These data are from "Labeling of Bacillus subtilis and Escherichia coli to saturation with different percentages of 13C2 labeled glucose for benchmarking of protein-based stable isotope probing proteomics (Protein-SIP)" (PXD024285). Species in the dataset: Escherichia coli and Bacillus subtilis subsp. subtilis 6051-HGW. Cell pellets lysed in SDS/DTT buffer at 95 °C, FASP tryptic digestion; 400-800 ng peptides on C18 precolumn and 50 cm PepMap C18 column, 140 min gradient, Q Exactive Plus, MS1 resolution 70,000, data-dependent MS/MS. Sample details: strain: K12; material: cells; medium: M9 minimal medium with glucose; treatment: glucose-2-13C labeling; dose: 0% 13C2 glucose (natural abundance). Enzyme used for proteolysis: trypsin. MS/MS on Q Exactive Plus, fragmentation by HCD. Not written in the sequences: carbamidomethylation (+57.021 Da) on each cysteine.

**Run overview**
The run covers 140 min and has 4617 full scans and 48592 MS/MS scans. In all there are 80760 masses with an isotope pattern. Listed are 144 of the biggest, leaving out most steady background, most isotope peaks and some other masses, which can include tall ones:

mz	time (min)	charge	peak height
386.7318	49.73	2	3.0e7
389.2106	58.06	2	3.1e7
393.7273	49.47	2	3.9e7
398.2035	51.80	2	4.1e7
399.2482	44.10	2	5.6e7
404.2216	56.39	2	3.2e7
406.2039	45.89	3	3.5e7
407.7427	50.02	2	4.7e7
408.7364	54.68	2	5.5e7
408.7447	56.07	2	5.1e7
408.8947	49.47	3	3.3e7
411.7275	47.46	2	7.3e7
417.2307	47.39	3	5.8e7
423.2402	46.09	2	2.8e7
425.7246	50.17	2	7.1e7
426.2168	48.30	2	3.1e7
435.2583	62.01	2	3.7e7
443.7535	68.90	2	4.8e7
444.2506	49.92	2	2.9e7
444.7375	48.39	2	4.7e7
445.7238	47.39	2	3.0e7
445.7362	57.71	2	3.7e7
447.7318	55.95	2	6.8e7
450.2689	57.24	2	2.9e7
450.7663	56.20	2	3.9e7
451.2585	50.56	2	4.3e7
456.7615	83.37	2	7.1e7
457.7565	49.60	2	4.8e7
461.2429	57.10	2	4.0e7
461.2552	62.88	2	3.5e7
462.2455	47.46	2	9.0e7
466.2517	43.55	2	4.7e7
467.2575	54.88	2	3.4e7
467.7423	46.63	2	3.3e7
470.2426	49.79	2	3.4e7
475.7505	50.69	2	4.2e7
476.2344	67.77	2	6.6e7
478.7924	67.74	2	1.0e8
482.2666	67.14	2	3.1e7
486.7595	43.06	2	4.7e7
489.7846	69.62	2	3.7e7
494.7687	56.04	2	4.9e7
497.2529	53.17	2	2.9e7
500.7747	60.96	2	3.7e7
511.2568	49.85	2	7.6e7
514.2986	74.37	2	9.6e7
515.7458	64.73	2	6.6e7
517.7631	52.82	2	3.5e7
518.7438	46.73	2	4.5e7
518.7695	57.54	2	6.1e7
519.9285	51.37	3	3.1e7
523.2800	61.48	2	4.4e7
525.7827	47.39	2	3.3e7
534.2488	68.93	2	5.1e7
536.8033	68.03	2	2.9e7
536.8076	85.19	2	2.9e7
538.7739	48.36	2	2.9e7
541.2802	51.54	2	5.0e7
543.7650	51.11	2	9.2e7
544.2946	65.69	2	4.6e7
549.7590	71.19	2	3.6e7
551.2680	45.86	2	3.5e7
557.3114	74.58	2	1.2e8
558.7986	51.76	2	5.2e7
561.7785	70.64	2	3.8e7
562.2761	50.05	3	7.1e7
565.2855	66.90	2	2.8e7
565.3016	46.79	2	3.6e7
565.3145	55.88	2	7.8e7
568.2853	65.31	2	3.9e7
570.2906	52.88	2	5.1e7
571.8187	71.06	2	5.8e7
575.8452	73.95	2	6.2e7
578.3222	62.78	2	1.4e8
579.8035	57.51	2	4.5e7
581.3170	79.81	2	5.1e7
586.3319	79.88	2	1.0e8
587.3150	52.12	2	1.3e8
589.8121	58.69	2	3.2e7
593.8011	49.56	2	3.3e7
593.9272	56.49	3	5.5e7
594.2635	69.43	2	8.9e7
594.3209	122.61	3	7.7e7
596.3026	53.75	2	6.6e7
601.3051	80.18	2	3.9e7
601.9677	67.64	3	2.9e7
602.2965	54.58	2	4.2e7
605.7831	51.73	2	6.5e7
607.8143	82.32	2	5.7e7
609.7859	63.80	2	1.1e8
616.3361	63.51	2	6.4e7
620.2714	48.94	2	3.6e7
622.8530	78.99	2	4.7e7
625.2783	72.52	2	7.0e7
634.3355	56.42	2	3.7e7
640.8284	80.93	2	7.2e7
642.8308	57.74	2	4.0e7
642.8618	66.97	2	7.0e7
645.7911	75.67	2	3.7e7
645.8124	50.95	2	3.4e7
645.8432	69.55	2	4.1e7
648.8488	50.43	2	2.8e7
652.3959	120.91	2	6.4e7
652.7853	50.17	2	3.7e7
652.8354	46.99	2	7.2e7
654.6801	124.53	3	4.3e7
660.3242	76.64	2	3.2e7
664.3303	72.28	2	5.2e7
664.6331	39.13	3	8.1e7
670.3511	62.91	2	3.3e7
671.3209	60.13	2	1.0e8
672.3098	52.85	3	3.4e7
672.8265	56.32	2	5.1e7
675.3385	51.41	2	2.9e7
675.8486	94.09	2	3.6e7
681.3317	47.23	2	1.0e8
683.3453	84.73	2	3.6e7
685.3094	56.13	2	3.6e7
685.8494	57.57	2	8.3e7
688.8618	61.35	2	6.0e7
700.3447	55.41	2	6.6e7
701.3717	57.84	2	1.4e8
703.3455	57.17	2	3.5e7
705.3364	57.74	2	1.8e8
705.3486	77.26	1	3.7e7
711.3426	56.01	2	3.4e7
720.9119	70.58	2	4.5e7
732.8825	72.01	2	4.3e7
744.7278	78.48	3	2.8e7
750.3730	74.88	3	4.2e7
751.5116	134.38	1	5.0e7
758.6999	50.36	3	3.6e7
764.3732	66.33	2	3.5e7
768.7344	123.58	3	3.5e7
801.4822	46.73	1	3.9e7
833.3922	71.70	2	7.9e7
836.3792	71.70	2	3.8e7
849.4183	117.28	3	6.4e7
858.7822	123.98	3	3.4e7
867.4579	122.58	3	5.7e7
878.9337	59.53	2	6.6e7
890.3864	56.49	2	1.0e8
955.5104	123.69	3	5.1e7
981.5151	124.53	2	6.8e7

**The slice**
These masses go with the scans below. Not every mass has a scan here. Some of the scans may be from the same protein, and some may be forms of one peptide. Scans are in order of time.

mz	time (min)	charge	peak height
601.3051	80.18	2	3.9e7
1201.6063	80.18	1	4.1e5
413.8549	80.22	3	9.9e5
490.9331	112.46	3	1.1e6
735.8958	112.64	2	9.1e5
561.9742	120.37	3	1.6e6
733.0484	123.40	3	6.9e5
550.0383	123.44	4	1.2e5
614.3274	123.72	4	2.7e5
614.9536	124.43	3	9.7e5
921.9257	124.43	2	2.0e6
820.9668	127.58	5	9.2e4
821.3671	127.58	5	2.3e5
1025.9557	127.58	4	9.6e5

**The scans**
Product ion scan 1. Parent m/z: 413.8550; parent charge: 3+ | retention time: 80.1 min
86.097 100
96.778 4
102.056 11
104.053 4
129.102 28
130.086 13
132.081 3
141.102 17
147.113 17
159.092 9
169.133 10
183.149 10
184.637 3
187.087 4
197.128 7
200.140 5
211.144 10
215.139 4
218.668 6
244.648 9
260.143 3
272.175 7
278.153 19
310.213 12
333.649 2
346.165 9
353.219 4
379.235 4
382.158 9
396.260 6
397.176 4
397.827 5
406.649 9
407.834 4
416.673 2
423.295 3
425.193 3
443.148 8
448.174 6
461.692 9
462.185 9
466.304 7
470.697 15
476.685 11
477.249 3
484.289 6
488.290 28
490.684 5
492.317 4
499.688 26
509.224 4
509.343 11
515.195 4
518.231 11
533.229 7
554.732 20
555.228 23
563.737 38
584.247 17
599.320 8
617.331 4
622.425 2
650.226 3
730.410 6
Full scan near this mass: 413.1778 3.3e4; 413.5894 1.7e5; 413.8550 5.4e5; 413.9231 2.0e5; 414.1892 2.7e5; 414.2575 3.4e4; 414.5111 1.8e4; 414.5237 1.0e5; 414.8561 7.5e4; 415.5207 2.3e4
Annotation: 147.113 (y1 +K); 477.249 (y4 +CGL); 470.697 (y8(2+)); 563.737 (y9(2+) +W); 129.102 (y1-H2O); 130.086 (y1-NH3); 461.692 (y8-H2O(2+)); 462.185 (y8-NH3(2+)); 554.732 (y9-H2O(2+)); 555.228 (y9-NH3(2+)); 272.175 (a2); 86.097 (imm. L/I); 159.092 (imm. W)
Rank 1: LWVNPDCGLK and a calcium ion in place of two protons (+37.947 Da), position not fixed by the fragments (low, 40%) or anything else (low, 60%)
From: 5-methyltetrahydropteroyltriglutamate--homocysteine methyltransferase (metE, P25665), if the peptide is right

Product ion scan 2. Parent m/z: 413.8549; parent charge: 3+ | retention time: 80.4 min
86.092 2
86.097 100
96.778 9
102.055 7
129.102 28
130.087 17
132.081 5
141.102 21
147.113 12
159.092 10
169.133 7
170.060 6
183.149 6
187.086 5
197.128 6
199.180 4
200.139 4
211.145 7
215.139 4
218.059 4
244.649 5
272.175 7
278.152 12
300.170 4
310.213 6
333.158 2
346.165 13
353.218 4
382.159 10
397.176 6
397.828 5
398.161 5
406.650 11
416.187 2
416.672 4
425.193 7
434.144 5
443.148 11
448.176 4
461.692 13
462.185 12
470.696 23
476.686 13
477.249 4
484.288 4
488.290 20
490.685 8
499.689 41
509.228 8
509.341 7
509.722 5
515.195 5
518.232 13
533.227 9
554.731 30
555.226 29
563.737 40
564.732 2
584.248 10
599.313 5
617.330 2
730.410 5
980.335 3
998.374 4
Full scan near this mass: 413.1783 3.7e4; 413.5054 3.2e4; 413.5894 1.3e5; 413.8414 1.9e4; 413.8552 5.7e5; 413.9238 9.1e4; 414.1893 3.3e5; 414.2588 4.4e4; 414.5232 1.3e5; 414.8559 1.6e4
Annotation: 147.113 (y1 +K); 477.249 (y4 +CGL); 470.696 (y8(2+)); 563.737 (y9(2+) +W); 300.170 (b2 +LW); 129.102 (y1-H2O); 130.087 (y1-NH3); 461.692 (y8-H2O(2+)); 462.185 (y8-NH3(2+)); 554.731 (y9-H2O(2+)); 555.226 (y9-NH3(2+)); 272.175 (a2); 218.059 (internal-CG); 86.097 (imm. L/I); 159.092 (imm. W)
Rank 1: LWVNPDCGLK plus a calcium ion in place of two protons (+37.947 Da), site not determined (very low, 35%) or anything else (moderate, 65%)
From: 5-methyltetrahydropteroyltriglutamate--homocysteine methyltransferase (metE, P25665), if the peptide is right

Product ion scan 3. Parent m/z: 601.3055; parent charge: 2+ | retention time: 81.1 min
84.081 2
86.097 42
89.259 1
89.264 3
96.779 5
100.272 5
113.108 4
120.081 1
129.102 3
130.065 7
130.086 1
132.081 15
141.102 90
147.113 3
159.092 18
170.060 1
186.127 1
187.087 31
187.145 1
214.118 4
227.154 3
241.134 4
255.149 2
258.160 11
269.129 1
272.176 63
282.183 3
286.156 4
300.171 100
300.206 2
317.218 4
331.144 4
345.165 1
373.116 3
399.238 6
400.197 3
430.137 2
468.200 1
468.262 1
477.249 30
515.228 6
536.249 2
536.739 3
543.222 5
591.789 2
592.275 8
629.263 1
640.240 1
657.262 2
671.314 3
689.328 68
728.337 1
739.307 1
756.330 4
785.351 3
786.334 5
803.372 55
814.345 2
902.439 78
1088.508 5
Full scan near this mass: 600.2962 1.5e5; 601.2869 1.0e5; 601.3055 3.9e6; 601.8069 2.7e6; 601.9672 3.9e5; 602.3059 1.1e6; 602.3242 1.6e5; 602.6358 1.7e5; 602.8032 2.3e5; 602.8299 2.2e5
Annotation: 147.113 (y1 +K); 317.218 (y3 +GL); 477.249 (y4 +C); 592.275 (y5 +D); 689.328 (y6 +P); 345.165 (y6(2+)); 803.372 (y7 +N); 902.439 (y8 +V); 300.171 (b2 +LW); 399.238 (b3 +V); 129.102 (y1-H2O); 130.086 (y1-NH3); 671.314 (y6-H2O); 536.249 (y9-NH3(2+)); 272.176 (a2); 214.118 (internal-VN); 258.160 (internal-WV-CO); 286.156 (internal-WV); 331.144 (internal-CGL); 373.116 (internal-PDC); 400.197 (internal-WVN); 430.137 (internal-PDCG); 543.222 (internal-PDCGL); 84.081 (imm. K-NH3); 86.097 (imm. L/I); 159.092 (imm. W)
Rank 1: LWVNPDCGLK (very high, 99%)
From: 5-methyltetrahydropteroyltriglutamate--homocysteine methyltransferase (metE, P25665)

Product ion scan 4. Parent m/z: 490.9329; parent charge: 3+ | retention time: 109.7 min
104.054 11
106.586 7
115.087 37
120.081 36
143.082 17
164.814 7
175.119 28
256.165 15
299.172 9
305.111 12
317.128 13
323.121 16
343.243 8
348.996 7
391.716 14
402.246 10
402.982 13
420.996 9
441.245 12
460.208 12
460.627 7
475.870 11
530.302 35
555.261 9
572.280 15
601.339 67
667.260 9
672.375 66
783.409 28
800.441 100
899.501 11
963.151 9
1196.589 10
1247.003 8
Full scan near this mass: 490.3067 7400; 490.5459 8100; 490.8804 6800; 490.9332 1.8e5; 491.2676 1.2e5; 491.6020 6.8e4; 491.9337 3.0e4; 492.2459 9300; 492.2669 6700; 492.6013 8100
Annotation: 175.119 (y1 +R); 402.246 (y3 +NL); 530.302 (y4 +Q); 601.339 (y5 +A); 672.375 (y6 +A); 800.441 (y7 +Q); 899.501 (y8 +V); 143.082 (b2 +AA); 256.165 (b3 +L); 441.245 (b5 +AN); 572.280 (b6 +M); 783.409 (y7-NH3); 555.261 (b6-NH3); 115.087 (a2); 299.172 (internal-LAN); 317.128 (internal-ANM); 104.054 (imm. M)
Rank 1: AALANMVQAAQNLR (very high, 99%)
From: 5-methyltetrahydropteroyltriglutamate--homocysteine methyltransferase (metE, P25665)

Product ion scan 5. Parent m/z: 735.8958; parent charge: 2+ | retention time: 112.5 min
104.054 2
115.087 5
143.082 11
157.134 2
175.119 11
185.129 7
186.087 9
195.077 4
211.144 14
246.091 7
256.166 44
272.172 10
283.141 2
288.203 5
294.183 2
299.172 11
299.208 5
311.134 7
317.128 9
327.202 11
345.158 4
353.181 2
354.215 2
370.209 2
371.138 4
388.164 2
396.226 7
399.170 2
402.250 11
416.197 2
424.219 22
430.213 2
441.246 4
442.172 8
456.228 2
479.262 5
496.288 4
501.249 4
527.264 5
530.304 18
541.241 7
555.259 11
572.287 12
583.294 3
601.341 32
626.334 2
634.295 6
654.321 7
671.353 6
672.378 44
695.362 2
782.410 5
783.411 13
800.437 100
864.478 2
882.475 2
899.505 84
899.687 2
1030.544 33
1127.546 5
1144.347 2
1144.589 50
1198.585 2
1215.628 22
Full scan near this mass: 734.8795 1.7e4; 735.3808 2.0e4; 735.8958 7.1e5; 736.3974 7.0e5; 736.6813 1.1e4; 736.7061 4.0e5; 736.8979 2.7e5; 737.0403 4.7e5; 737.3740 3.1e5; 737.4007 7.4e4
Same neutral mass as scan 4, in a different charge state, but 3 min later. Recurring here: that scan's b6, y1, y3, y4, y5, y6, y7 and y8.
Annotation: 175.119 (y1 +R); 288.203 (y2 +L); 402.250 (y3 +N); 530.304 (y4 +Q); 601.341 (y5 +A); 672.378 (y6 +A); 800.437 (y7 +Q); 899.505 (y8 +V); 1030.544 (y9 +M); 1144.589 (y10 +N); 1215.628 (y11 +A); 143.082 (b2 +AA); 256.166 (b3 +L); 327.202 (b4 +A); 441.246 (b5 +N); 572.287 (b6 +M); 671.353 (b7 +V); 783.411 (y7-NH3); 882.475 (y8-NH3); 424.219 (b5-NH3); 555.259 (b6-NH3); 115.087 (a2); 299.208 (a4); 157.134 (internal-AL-CO); 185.129 (internal-AL); 186.087 (internal-AN); 246.091 (internal-NM); 299.172 (internal-LAN); 317.128 (internal-ANM); 345.158 (internal-NMV); 370.209 (internal-ALAN); 416.197 (internal-ANMV); 430.213 (internal-LANM); 104.054 (imm. M)
Rank 1: AALANMVQAAQNLR (very high, 99%)
From: 5-methyltetrahydropteroyltriglutamate--homocysteine methyltransferase (metE, P25665)

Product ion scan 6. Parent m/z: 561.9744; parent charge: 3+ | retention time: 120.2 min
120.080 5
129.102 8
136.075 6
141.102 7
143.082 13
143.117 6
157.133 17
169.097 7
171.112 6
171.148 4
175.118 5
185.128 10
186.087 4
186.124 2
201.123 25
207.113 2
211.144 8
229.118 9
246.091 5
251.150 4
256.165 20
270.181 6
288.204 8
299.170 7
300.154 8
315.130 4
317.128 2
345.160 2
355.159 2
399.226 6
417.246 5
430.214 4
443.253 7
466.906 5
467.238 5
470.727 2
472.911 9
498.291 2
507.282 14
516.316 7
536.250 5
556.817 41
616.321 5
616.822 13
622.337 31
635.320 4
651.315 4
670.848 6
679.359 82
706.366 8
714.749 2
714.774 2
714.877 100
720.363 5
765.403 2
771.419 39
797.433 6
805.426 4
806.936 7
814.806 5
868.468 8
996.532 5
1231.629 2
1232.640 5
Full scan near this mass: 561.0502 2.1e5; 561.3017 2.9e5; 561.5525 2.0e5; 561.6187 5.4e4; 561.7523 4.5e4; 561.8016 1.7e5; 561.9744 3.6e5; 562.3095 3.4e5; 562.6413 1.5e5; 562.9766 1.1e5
Annotation: 443.253 (y8(2+)); 507.282 (y9(2+) +Q); 556.817 (y10(2+) +V); 622.337 (y11(2+) +M); 679.359 (y12(2+) +N); 714.877 (y13(2+) +A); 771.419 (y14(2+) +L); 806.936 (y15(2+) +A); 143.082 (b2 +AA); 256.165 (b3 +L); 797.433 (y7-NH3); 399.226 (y7-NH3(2+)); 868.468 (y8-NH3); 996.532 (y9-NH3); 670.848 (y12-NH3(2+)); 706.366 (y13-NH3(2+)); 157.133 (internal-AL-CO); 185.128 (internal-AL); 186.087 (internal-AN); 246.091 (internal-NM); 299.170 (internal-LAN); 317.128 (internal-ANM); 345.160 (internal-NMV); 430.214 (internal-LANM)
Rank 1: AALANMVQAAQNLRRG (very high, 99%)
From: 5-methyltetrahydropteroyltriglutamate--homocysteine methyltransferase (metE, P25665)

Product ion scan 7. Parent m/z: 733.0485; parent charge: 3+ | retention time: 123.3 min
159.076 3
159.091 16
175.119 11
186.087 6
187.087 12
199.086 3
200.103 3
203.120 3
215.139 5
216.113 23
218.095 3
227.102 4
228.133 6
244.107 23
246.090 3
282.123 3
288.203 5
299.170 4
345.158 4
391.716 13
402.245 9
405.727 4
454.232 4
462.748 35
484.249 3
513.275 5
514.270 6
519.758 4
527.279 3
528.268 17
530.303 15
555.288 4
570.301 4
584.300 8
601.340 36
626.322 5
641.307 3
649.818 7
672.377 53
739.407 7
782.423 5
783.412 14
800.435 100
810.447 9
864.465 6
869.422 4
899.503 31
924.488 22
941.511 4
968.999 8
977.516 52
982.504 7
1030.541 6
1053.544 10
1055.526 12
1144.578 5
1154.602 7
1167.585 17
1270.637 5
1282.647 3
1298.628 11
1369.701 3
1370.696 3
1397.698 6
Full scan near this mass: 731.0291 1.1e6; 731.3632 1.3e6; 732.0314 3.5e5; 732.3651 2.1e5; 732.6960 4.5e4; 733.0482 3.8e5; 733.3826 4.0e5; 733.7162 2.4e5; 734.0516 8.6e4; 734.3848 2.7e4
Against scan 5, this peptide measures about 726.35 Da heavier. Recurring here: that scan's y3, y4, y5, y6, y7, y8, y9 and y10. Shifted by that mass: scan 5's b2 to 869.422 (b8 here), b3 to 982.504 (b9 here), b4 to 1053.544 (b10 here), b5 to 1167.585 (b11 here), b6 to 1298.628 (b12 here).
Annotation: 175.119 (y1 +R); 288.203 (y2 +L); 402.245 (y3 +N); 530.303 (y4 +Q); 601.340 (y5 +A); 672.377 (y6 +A); 800.435 (y7 +Q); 899.503 (y8 +V); 1030.541 (y9 +M); 1144.578 (y10 +N); 864.465 (y16(2+)); 977.516 (y18(2+) +PE); 244.107 (b2 +GW); 869.422 (b8); 982.504 (b9 +L); 1053.544 (b10 +A); 527.279 (b10(2+)); 1167.585 (b11 +N); 584.300 (b11(2+)); 1298.628 (b12 +M); 649.818 (b12(2+)); 1397.698 (b13 +V); 513.275 (y4-NH3); 783.412 (y7-NH3); 968.999 (y18-NH3(2+)); 641.307 (b12-NH3(2+)); 216.113 (a2); 1270.637 (a12); 1369.701 (a13); 186.087 (internal-AN); 200.103 (internal-QA); 218.095 (internal-NM-CO); 227.102 (internal-PE); 228.133 (internal-VQ); 246.090 (internal-NM); 299.170 (internal-LAN); 345.158 (internal-NMV); 484.249 (internal-PETR); 555.288 (internal-PETRA); 626.322 (internal-PETRAA); 159.091 (imm. W); 1370.696 (a13 13C)
Rank 1: GWPETRAALANMVQAAQNLR (very high, 99%)
From: 5-methyltetrahydropteroyltriglutamate--homocysteine methyltransferase (metE, P25665)

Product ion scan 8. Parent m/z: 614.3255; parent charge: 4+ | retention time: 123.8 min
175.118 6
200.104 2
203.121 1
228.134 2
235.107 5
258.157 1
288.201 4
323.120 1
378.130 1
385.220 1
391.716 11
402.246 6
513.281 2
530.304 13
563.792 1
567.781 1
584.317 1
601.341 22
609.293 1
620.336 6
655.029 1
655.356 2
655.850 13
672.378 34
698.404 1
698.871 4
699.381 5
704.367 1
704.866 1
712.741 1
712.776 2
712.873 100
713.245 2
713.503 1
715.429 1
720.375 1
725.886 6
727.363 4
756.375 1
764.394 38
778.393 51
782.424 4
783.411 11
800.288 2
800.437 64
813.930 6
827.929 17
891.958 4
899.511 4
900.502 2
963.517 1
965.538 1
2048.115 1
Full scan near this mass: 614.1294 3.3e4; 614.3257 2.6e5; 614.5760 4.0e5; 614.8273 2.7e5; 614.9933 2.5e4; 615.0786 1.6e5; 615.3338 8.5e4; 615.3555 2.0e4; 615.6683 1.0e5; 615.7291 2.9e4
Relative to scan 7, this peptide measures about 257.15 Da heavier. Recurring here: scan 7's y1, y2, y3, y4, y5, y6, y7 and y8. Shifted by that mass, divided by the ion's charge: scan 7's b10(2+) to 655.850 (b12(2+) here), b11(2+) to 712.873 (b13(2+) here), b12(2+) to 778.393 (b14(2+) here).
Annotation: 175.118 (y1 +R); 288.201 (y2 +L); 402.246 (y3 +N); 530.304 (y4 +Q); 601.341 (y5 +A); 672.378 (y6 +A); 800.437 (y7 +Q); 899.511 (y8 +V); 258.157 (b2 +TR); 563.792 (b10(2+)); 620.336 (b11(2+) +L); 655.850 (b12(2+) +A); 712.873 (b13(2+) +N); 778.393 (b14(2+) +M); 827.929 (b15(2+) +V); 891.958 (b16(2+) +Q); 385.220 (y3-NH3); 513.281 (y4-NH3); 584.317 (y5-NH3); 655.356 (y6-NH3); 783.411 (y7-NH3); 704.367 (b13-NH3(2+)); 200.104 (internal-QA); 228.134 (internal-VQ); 704.866 (b13-NH3(2+) 13C)
Rank 1: TRGWPETRAALANMVQAAQNLR (very high, 99%)
From: 5-methyltetrahydropteroyltriglutamate--homocysteine methyltransferase (metE, P25665)

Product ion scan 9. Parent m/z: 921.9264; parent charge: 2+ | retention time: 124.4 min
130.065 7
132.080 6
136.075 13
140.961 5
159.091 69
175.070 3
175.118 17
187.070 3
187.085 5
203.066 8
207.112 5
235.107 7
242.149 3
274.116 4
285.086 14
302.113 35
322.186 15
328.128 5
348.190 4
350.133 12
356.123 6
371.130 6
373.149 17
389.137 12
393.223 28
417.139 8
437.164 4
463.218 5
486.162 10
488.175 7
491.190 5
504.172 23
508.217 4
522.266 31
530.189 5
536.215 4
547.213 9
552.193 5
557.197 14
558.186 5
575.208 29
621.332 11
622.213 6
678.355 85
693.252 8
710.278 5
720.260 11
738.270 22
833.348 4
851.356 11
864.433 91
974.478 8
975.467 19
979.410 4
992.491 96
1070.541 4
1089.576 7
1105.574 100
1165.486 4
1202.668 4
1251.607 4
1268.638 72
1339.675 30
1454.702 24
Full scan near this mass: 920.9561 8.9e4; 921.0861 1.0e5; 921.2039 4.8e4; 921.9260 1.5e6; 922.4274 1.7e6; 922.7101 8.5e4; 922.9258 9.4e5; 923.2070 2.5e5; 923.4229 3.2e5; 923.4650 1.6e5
Annotation: 175.118 (y1 +R); 322.186 (y2 +F); 393.223 (y3 +A); 522.266 (y4 +E); 621.332 (y5 +V); 678.355 (y6 +G); 864.433 (y7 +W); 992.491 (y8 +Q); 1105.574 (y9 +L); 1268.638 (y10 +Y); 1339.675 (y11 +A); 1454.702 (y12 +D); 203.066 (b2 +SD); 504.172 (b4 +WD); 575.208 (b5 +A); 738.270 (b6 +Y); 851.356 (b7 +L); 979.410 (b8 +Q); 1165.486 (b9 +W); 974.478 (y8-H2O); 975.467 (y8-NH3); 1251.607 (y10-NH3); 371.130 (b3-H2O); 486.162 (b4-H2O); 557.197 (b5-H2O); 720.260 (b6-H2O); 833.348 (b7-H2O); 175.070 (a2); 547.213 (a5); 710.278 (a6); 187.070 (internal-DA); 207.112 (internal-AY-CO); 235.107 (internal-AY); 242.149 (internal-LQ); 274.116 (internal-DW-CO); 302.113 (internal-DW); 348.190 (internal-AYL); 350.133 (internal-DAY); 373.149 (internal-WDA); 417.139 (internal-DWD); 463.218 (internal-DAYL); 488.175 (internal-DWDA); 536.215 (internal-WDAY); 136.075 (imm. Y); 159.091 (imm. W)
Rank 1: SDWDAYLQWGVEAFR (very high, 99%)
From: 5-methyltetrahydropteroyltriglutamate--homocysteine methyltransferase (metE, P25665)

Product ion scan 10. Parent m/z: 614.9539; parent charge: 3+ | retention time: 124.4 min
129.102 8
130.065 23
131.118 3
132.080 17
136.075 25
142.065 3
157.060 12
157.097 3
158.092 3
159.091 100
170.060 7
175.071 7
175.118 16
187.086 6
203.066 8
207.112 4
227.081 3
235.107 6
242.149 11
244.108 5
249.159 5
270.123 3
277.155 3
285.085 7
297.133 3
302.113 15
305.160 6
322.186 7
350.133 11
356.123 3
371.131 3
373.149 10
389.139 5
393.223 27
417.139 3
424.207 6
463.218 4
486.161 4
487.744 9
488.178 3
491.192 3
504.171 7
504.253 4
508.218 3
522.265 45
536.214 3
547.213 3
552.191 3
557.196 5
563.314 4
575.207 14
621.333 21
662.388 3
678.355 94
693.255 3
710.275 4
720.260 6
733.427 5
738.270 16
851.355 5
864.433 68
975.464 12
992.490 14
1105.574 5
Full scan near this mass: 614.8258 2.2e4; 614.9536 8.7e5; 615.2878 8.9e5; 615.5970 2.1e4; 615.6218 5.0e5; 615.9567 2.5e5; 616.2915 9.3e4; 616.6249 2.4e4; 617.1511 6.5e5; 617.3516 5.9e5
The same neutral mass as scan 9, at another charge and at about the same time. The peaks in common include scan 9's y2, y3, y4, y5, y6, y7, y8 and y9.
Annotation: 175.118 (y1 +R); 322.186 (y2 +F); 393.223 (y3 +A); 522.265 (y4 +E); 621.333 (y5 +V); 678.355 (y6 +G); 864.433 (y7 +W); 992.490 (y8 +Q); 1105.574 (y9 +L); 203.066 (b2 +SD); 504.171 (b4 +WD); 575.207 (b5 +A); 738.270 (b6 +Y); 851.355 (b7 +L); 158.092 (y1-NH3); 305.160 (y2-NH3); 504.253 (y4-H2O); 424.207 (y7-NH3(2+)); 975.464 (y8-NH3); 487.744 (y8-H2O(2+)); 371.131 (b3-H2O); 486.161 (b4-H2O); 557.196 (b5-H2O); 720.260 (b6-H2O); 175.071 (a2); 547.213 (a5); 710.275 (a6); 129.102 (internal-GV-CO); 157.097 (internal-GV); 207.112 (internal-AY-CO); 235.107 (internal-AY); 242.149 (internal-LQ); 244.108 (internal-WG); 249.159 (internal-YL-CO); 277.155 (internal-YL); 302.113 (internal-DW); 350.133 (internal-DAY); 373.149 (internal-WDA); 417.139 (internal-DWD); 463.218 (internal-DAYL); 488.178 (internal-DWDA); 536.214 (internal-WDAY); 136.075 (imm. Y); 159.091 (imm. W)
Rank 1: SDWDAYLQWGVEAFR (very high, 99%)
From: 5-methyltetrahydropteroyltriglutamate--homocysteine methyltransferase (metE, P25665)

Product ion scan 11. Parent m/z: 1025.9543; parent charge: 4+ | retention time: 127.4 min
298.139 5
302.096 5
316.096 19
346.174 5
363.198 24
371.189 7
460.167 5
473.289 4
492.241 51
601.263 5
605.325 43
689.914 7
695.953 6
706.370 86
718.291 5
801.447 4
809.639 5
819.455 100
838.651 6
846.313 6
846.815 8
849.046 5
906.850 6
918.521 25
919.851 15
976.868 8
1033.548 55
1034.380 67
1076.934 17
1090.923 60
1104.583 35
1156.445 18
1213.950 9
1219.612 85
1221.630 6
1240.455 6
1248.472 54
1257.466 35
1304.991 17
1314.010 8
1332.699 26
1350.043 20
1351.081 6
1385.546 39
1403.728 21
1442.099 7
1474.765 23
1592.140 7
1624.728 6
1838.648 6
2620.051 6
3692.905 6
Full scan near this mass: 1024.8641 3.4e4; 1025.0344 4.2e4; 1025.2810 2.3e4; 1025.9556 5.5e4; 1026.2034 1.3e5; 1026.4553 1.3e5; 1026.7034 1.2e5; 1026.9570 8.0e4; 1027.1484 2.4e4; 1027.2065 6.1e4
Annotation: 363.198 (y3 +TSR); 492.241 (y4 +E); 605.325 (y5 +I); 706.370 (y6 +T); 819.455 (y7 +I); 918.521 (y8 +V); 1033.548 (y9 +D); 1104.583 (y10 +A); 1219.612 (y11 +D); 1332.699 (y12 +L); 1403.728 (y13 +A); 1474.765 (y14 +A); 460.167 (b4); 846.313 (b13(2+)); 919.851 (b14(2+) +F); 976.868 (b15(2+) +N); 1034.380 (b16(2+) +D); 1090.923 (b17(2+) +I); 1156.445 (b18(2+) +M); 1213.950 (b19(2+) +D); 809.639 (b19(3+)); 1257.466 (b20(2+) +S); 838.651 (b20(3+)); 1314.010 (b21(2+) +I); 1592.140 (b27(2+)); 346.174 (y3-NH3); 801.447 (y7-H2O); 1248.472 (b20-H2O(2+)); 302.096 (internal-DAD); 371.189 (internal-AALD); 846.815 (b13(2+) 13C)
Rank 1: DDTQIHTHMCYCEFNDIMDSIAALDADVITIETSR (very high, 99%)
From: 5-methyltetrahydropteroyltriglutamate--homocysteine methyltransferase (metE, P25665)

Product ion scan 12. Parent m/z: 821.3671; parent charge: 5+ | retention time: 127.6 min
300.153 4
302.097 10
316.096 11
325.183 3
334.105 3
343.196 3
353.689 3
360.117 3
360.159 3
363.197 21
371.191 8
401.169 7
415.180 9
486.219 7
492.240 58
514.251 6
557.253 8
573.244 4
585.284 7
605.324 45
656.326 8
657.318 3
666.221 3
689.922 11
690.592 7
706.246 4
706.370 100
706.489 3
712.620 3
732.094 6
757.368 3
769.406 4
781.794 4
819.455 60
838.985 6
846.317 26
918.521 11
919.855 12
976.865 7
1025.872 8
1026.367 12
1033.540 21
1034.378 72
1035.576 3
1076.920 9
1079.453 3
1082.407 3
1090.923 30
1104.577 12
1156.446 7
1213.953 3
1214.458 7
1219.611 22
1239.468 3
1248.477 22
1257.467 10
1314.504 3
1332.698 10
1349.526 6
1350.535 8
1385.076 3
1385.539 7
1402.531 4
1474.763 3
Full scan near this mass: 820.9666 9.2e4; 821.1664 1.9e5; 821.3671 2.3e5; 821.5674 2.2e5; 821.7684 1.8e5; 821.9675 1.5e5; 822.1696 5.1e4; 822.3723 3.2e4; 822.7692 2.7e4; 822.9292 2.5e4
Annotation: 363.197 (y3 +TSR); 492.240 (y4 +E); 605.324 (y5 +I); 706.370 (y6 +T); 353.689 (y6(2+)); 819.455 (y7 +I); 918.521 (y8 +V); 1033.540 (y9 +D); 1104.577 (y10 +A); 1219.611 (y11 +D); 1332.698 (y12 +L); 1474.763 (y14 +AA); 573.244 (b5); 1079.453 (b9); 1239.468 (b10 +C); 1402.531 (b11 +Y); 781.794 (b12(2+) +C); 846.317 (b13(2+) +E); 919.855 (b14(2+) +F); 976.865 (b15(2+) +N); 1034.378 (b16(2+) +D); 689.922 (b16(3+)); 1090.923 (b17(2+) +I); 1156.446 (b18(2+) +M); 1213.953 (b19(2+) +D); 1257.467 (b20(2+) +S); 1349.526 (b22(2+) +IA); 1385.539 (b11-NH3); 1025.872 (b16-NH3(2+)); 1082.407 (b17-NH3(2+)); 1248.477 (b20-H2O(2+)); 300.153 (internal-ALD); 302.097 (internal-DAD); 316.096 (internal-MDS-H2O); 325.183 (internal-TQI-H2O); 334.105 (internal-MDS); 343.196 (internal-TQI); 360.159 (internal-DIM); 371.191 (internal-AALD); 415.180 (internal-LDAD); 1026.367 (b16-NH3(2+) 13C); 1214.458 (b19(2+) 13C)
Rank 1: DDTQIHTHMCYCEFNDIMDSIAALDADVITIETSR at M+2 (very high, 99%)
From: 5-methyltetrahydropteroyltriglutamate--homocysteine methyltransferase (metE, P25665)

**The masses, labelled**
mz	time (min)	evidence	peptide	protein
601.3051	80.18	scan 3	LWVNPDCGLK	metE
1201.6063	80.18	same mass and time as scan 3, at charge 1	LWVNPDCGLK	metE
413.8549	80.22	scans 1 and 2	LWVNPDCGLK with a calcium ion in place of two protons (+37.947 Da) (unlocalised) (only a guess)	metE, if the peptide is right
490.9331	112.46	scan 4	AALANMVQAAQNLR	metE
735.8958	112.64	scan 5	AALANMVQAAQNLR	metE
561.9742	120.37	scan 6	AALANMVQAAQNLRRG	metE
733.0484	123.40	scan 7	GWPETRAALANMVQAAQNLR	metE
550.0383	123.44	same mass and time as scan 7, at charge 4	GWPETRAALANMVQAAQNLR	metE
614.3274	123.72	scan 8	TRGWPETRAALANMVQAAQNLR	metE
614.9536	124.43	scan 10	SDWDAYLQWGVEAFR	metE
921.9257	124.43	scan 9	SDWDAYLQWGVEAFR	metE
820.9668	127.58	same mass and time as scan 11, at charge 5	DDTQIHTHMCYCEFNDIMDSIAALDADVITIETSR	metE
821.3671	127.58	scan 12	DDTQIHTHMCYCEFNDIMDSIAALDADVITIETSR at M+2	metE
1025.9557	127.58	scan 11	DDTQIHTHMCYCEFNDIMDSIAALDADVITIETSR	metE

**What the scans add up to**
- Scans 3, 4, 5, 6, 7, 8, 9, 10, 11 and 12: 7 peptides of 5-methyltetrahydropteroyltriglutamate--homocysteine methyltransferase (metE, P25665). These scans cover residues 612-626, 634-668 and 720-753 of its 753 residues. Scans 1 and 2 may belong here too.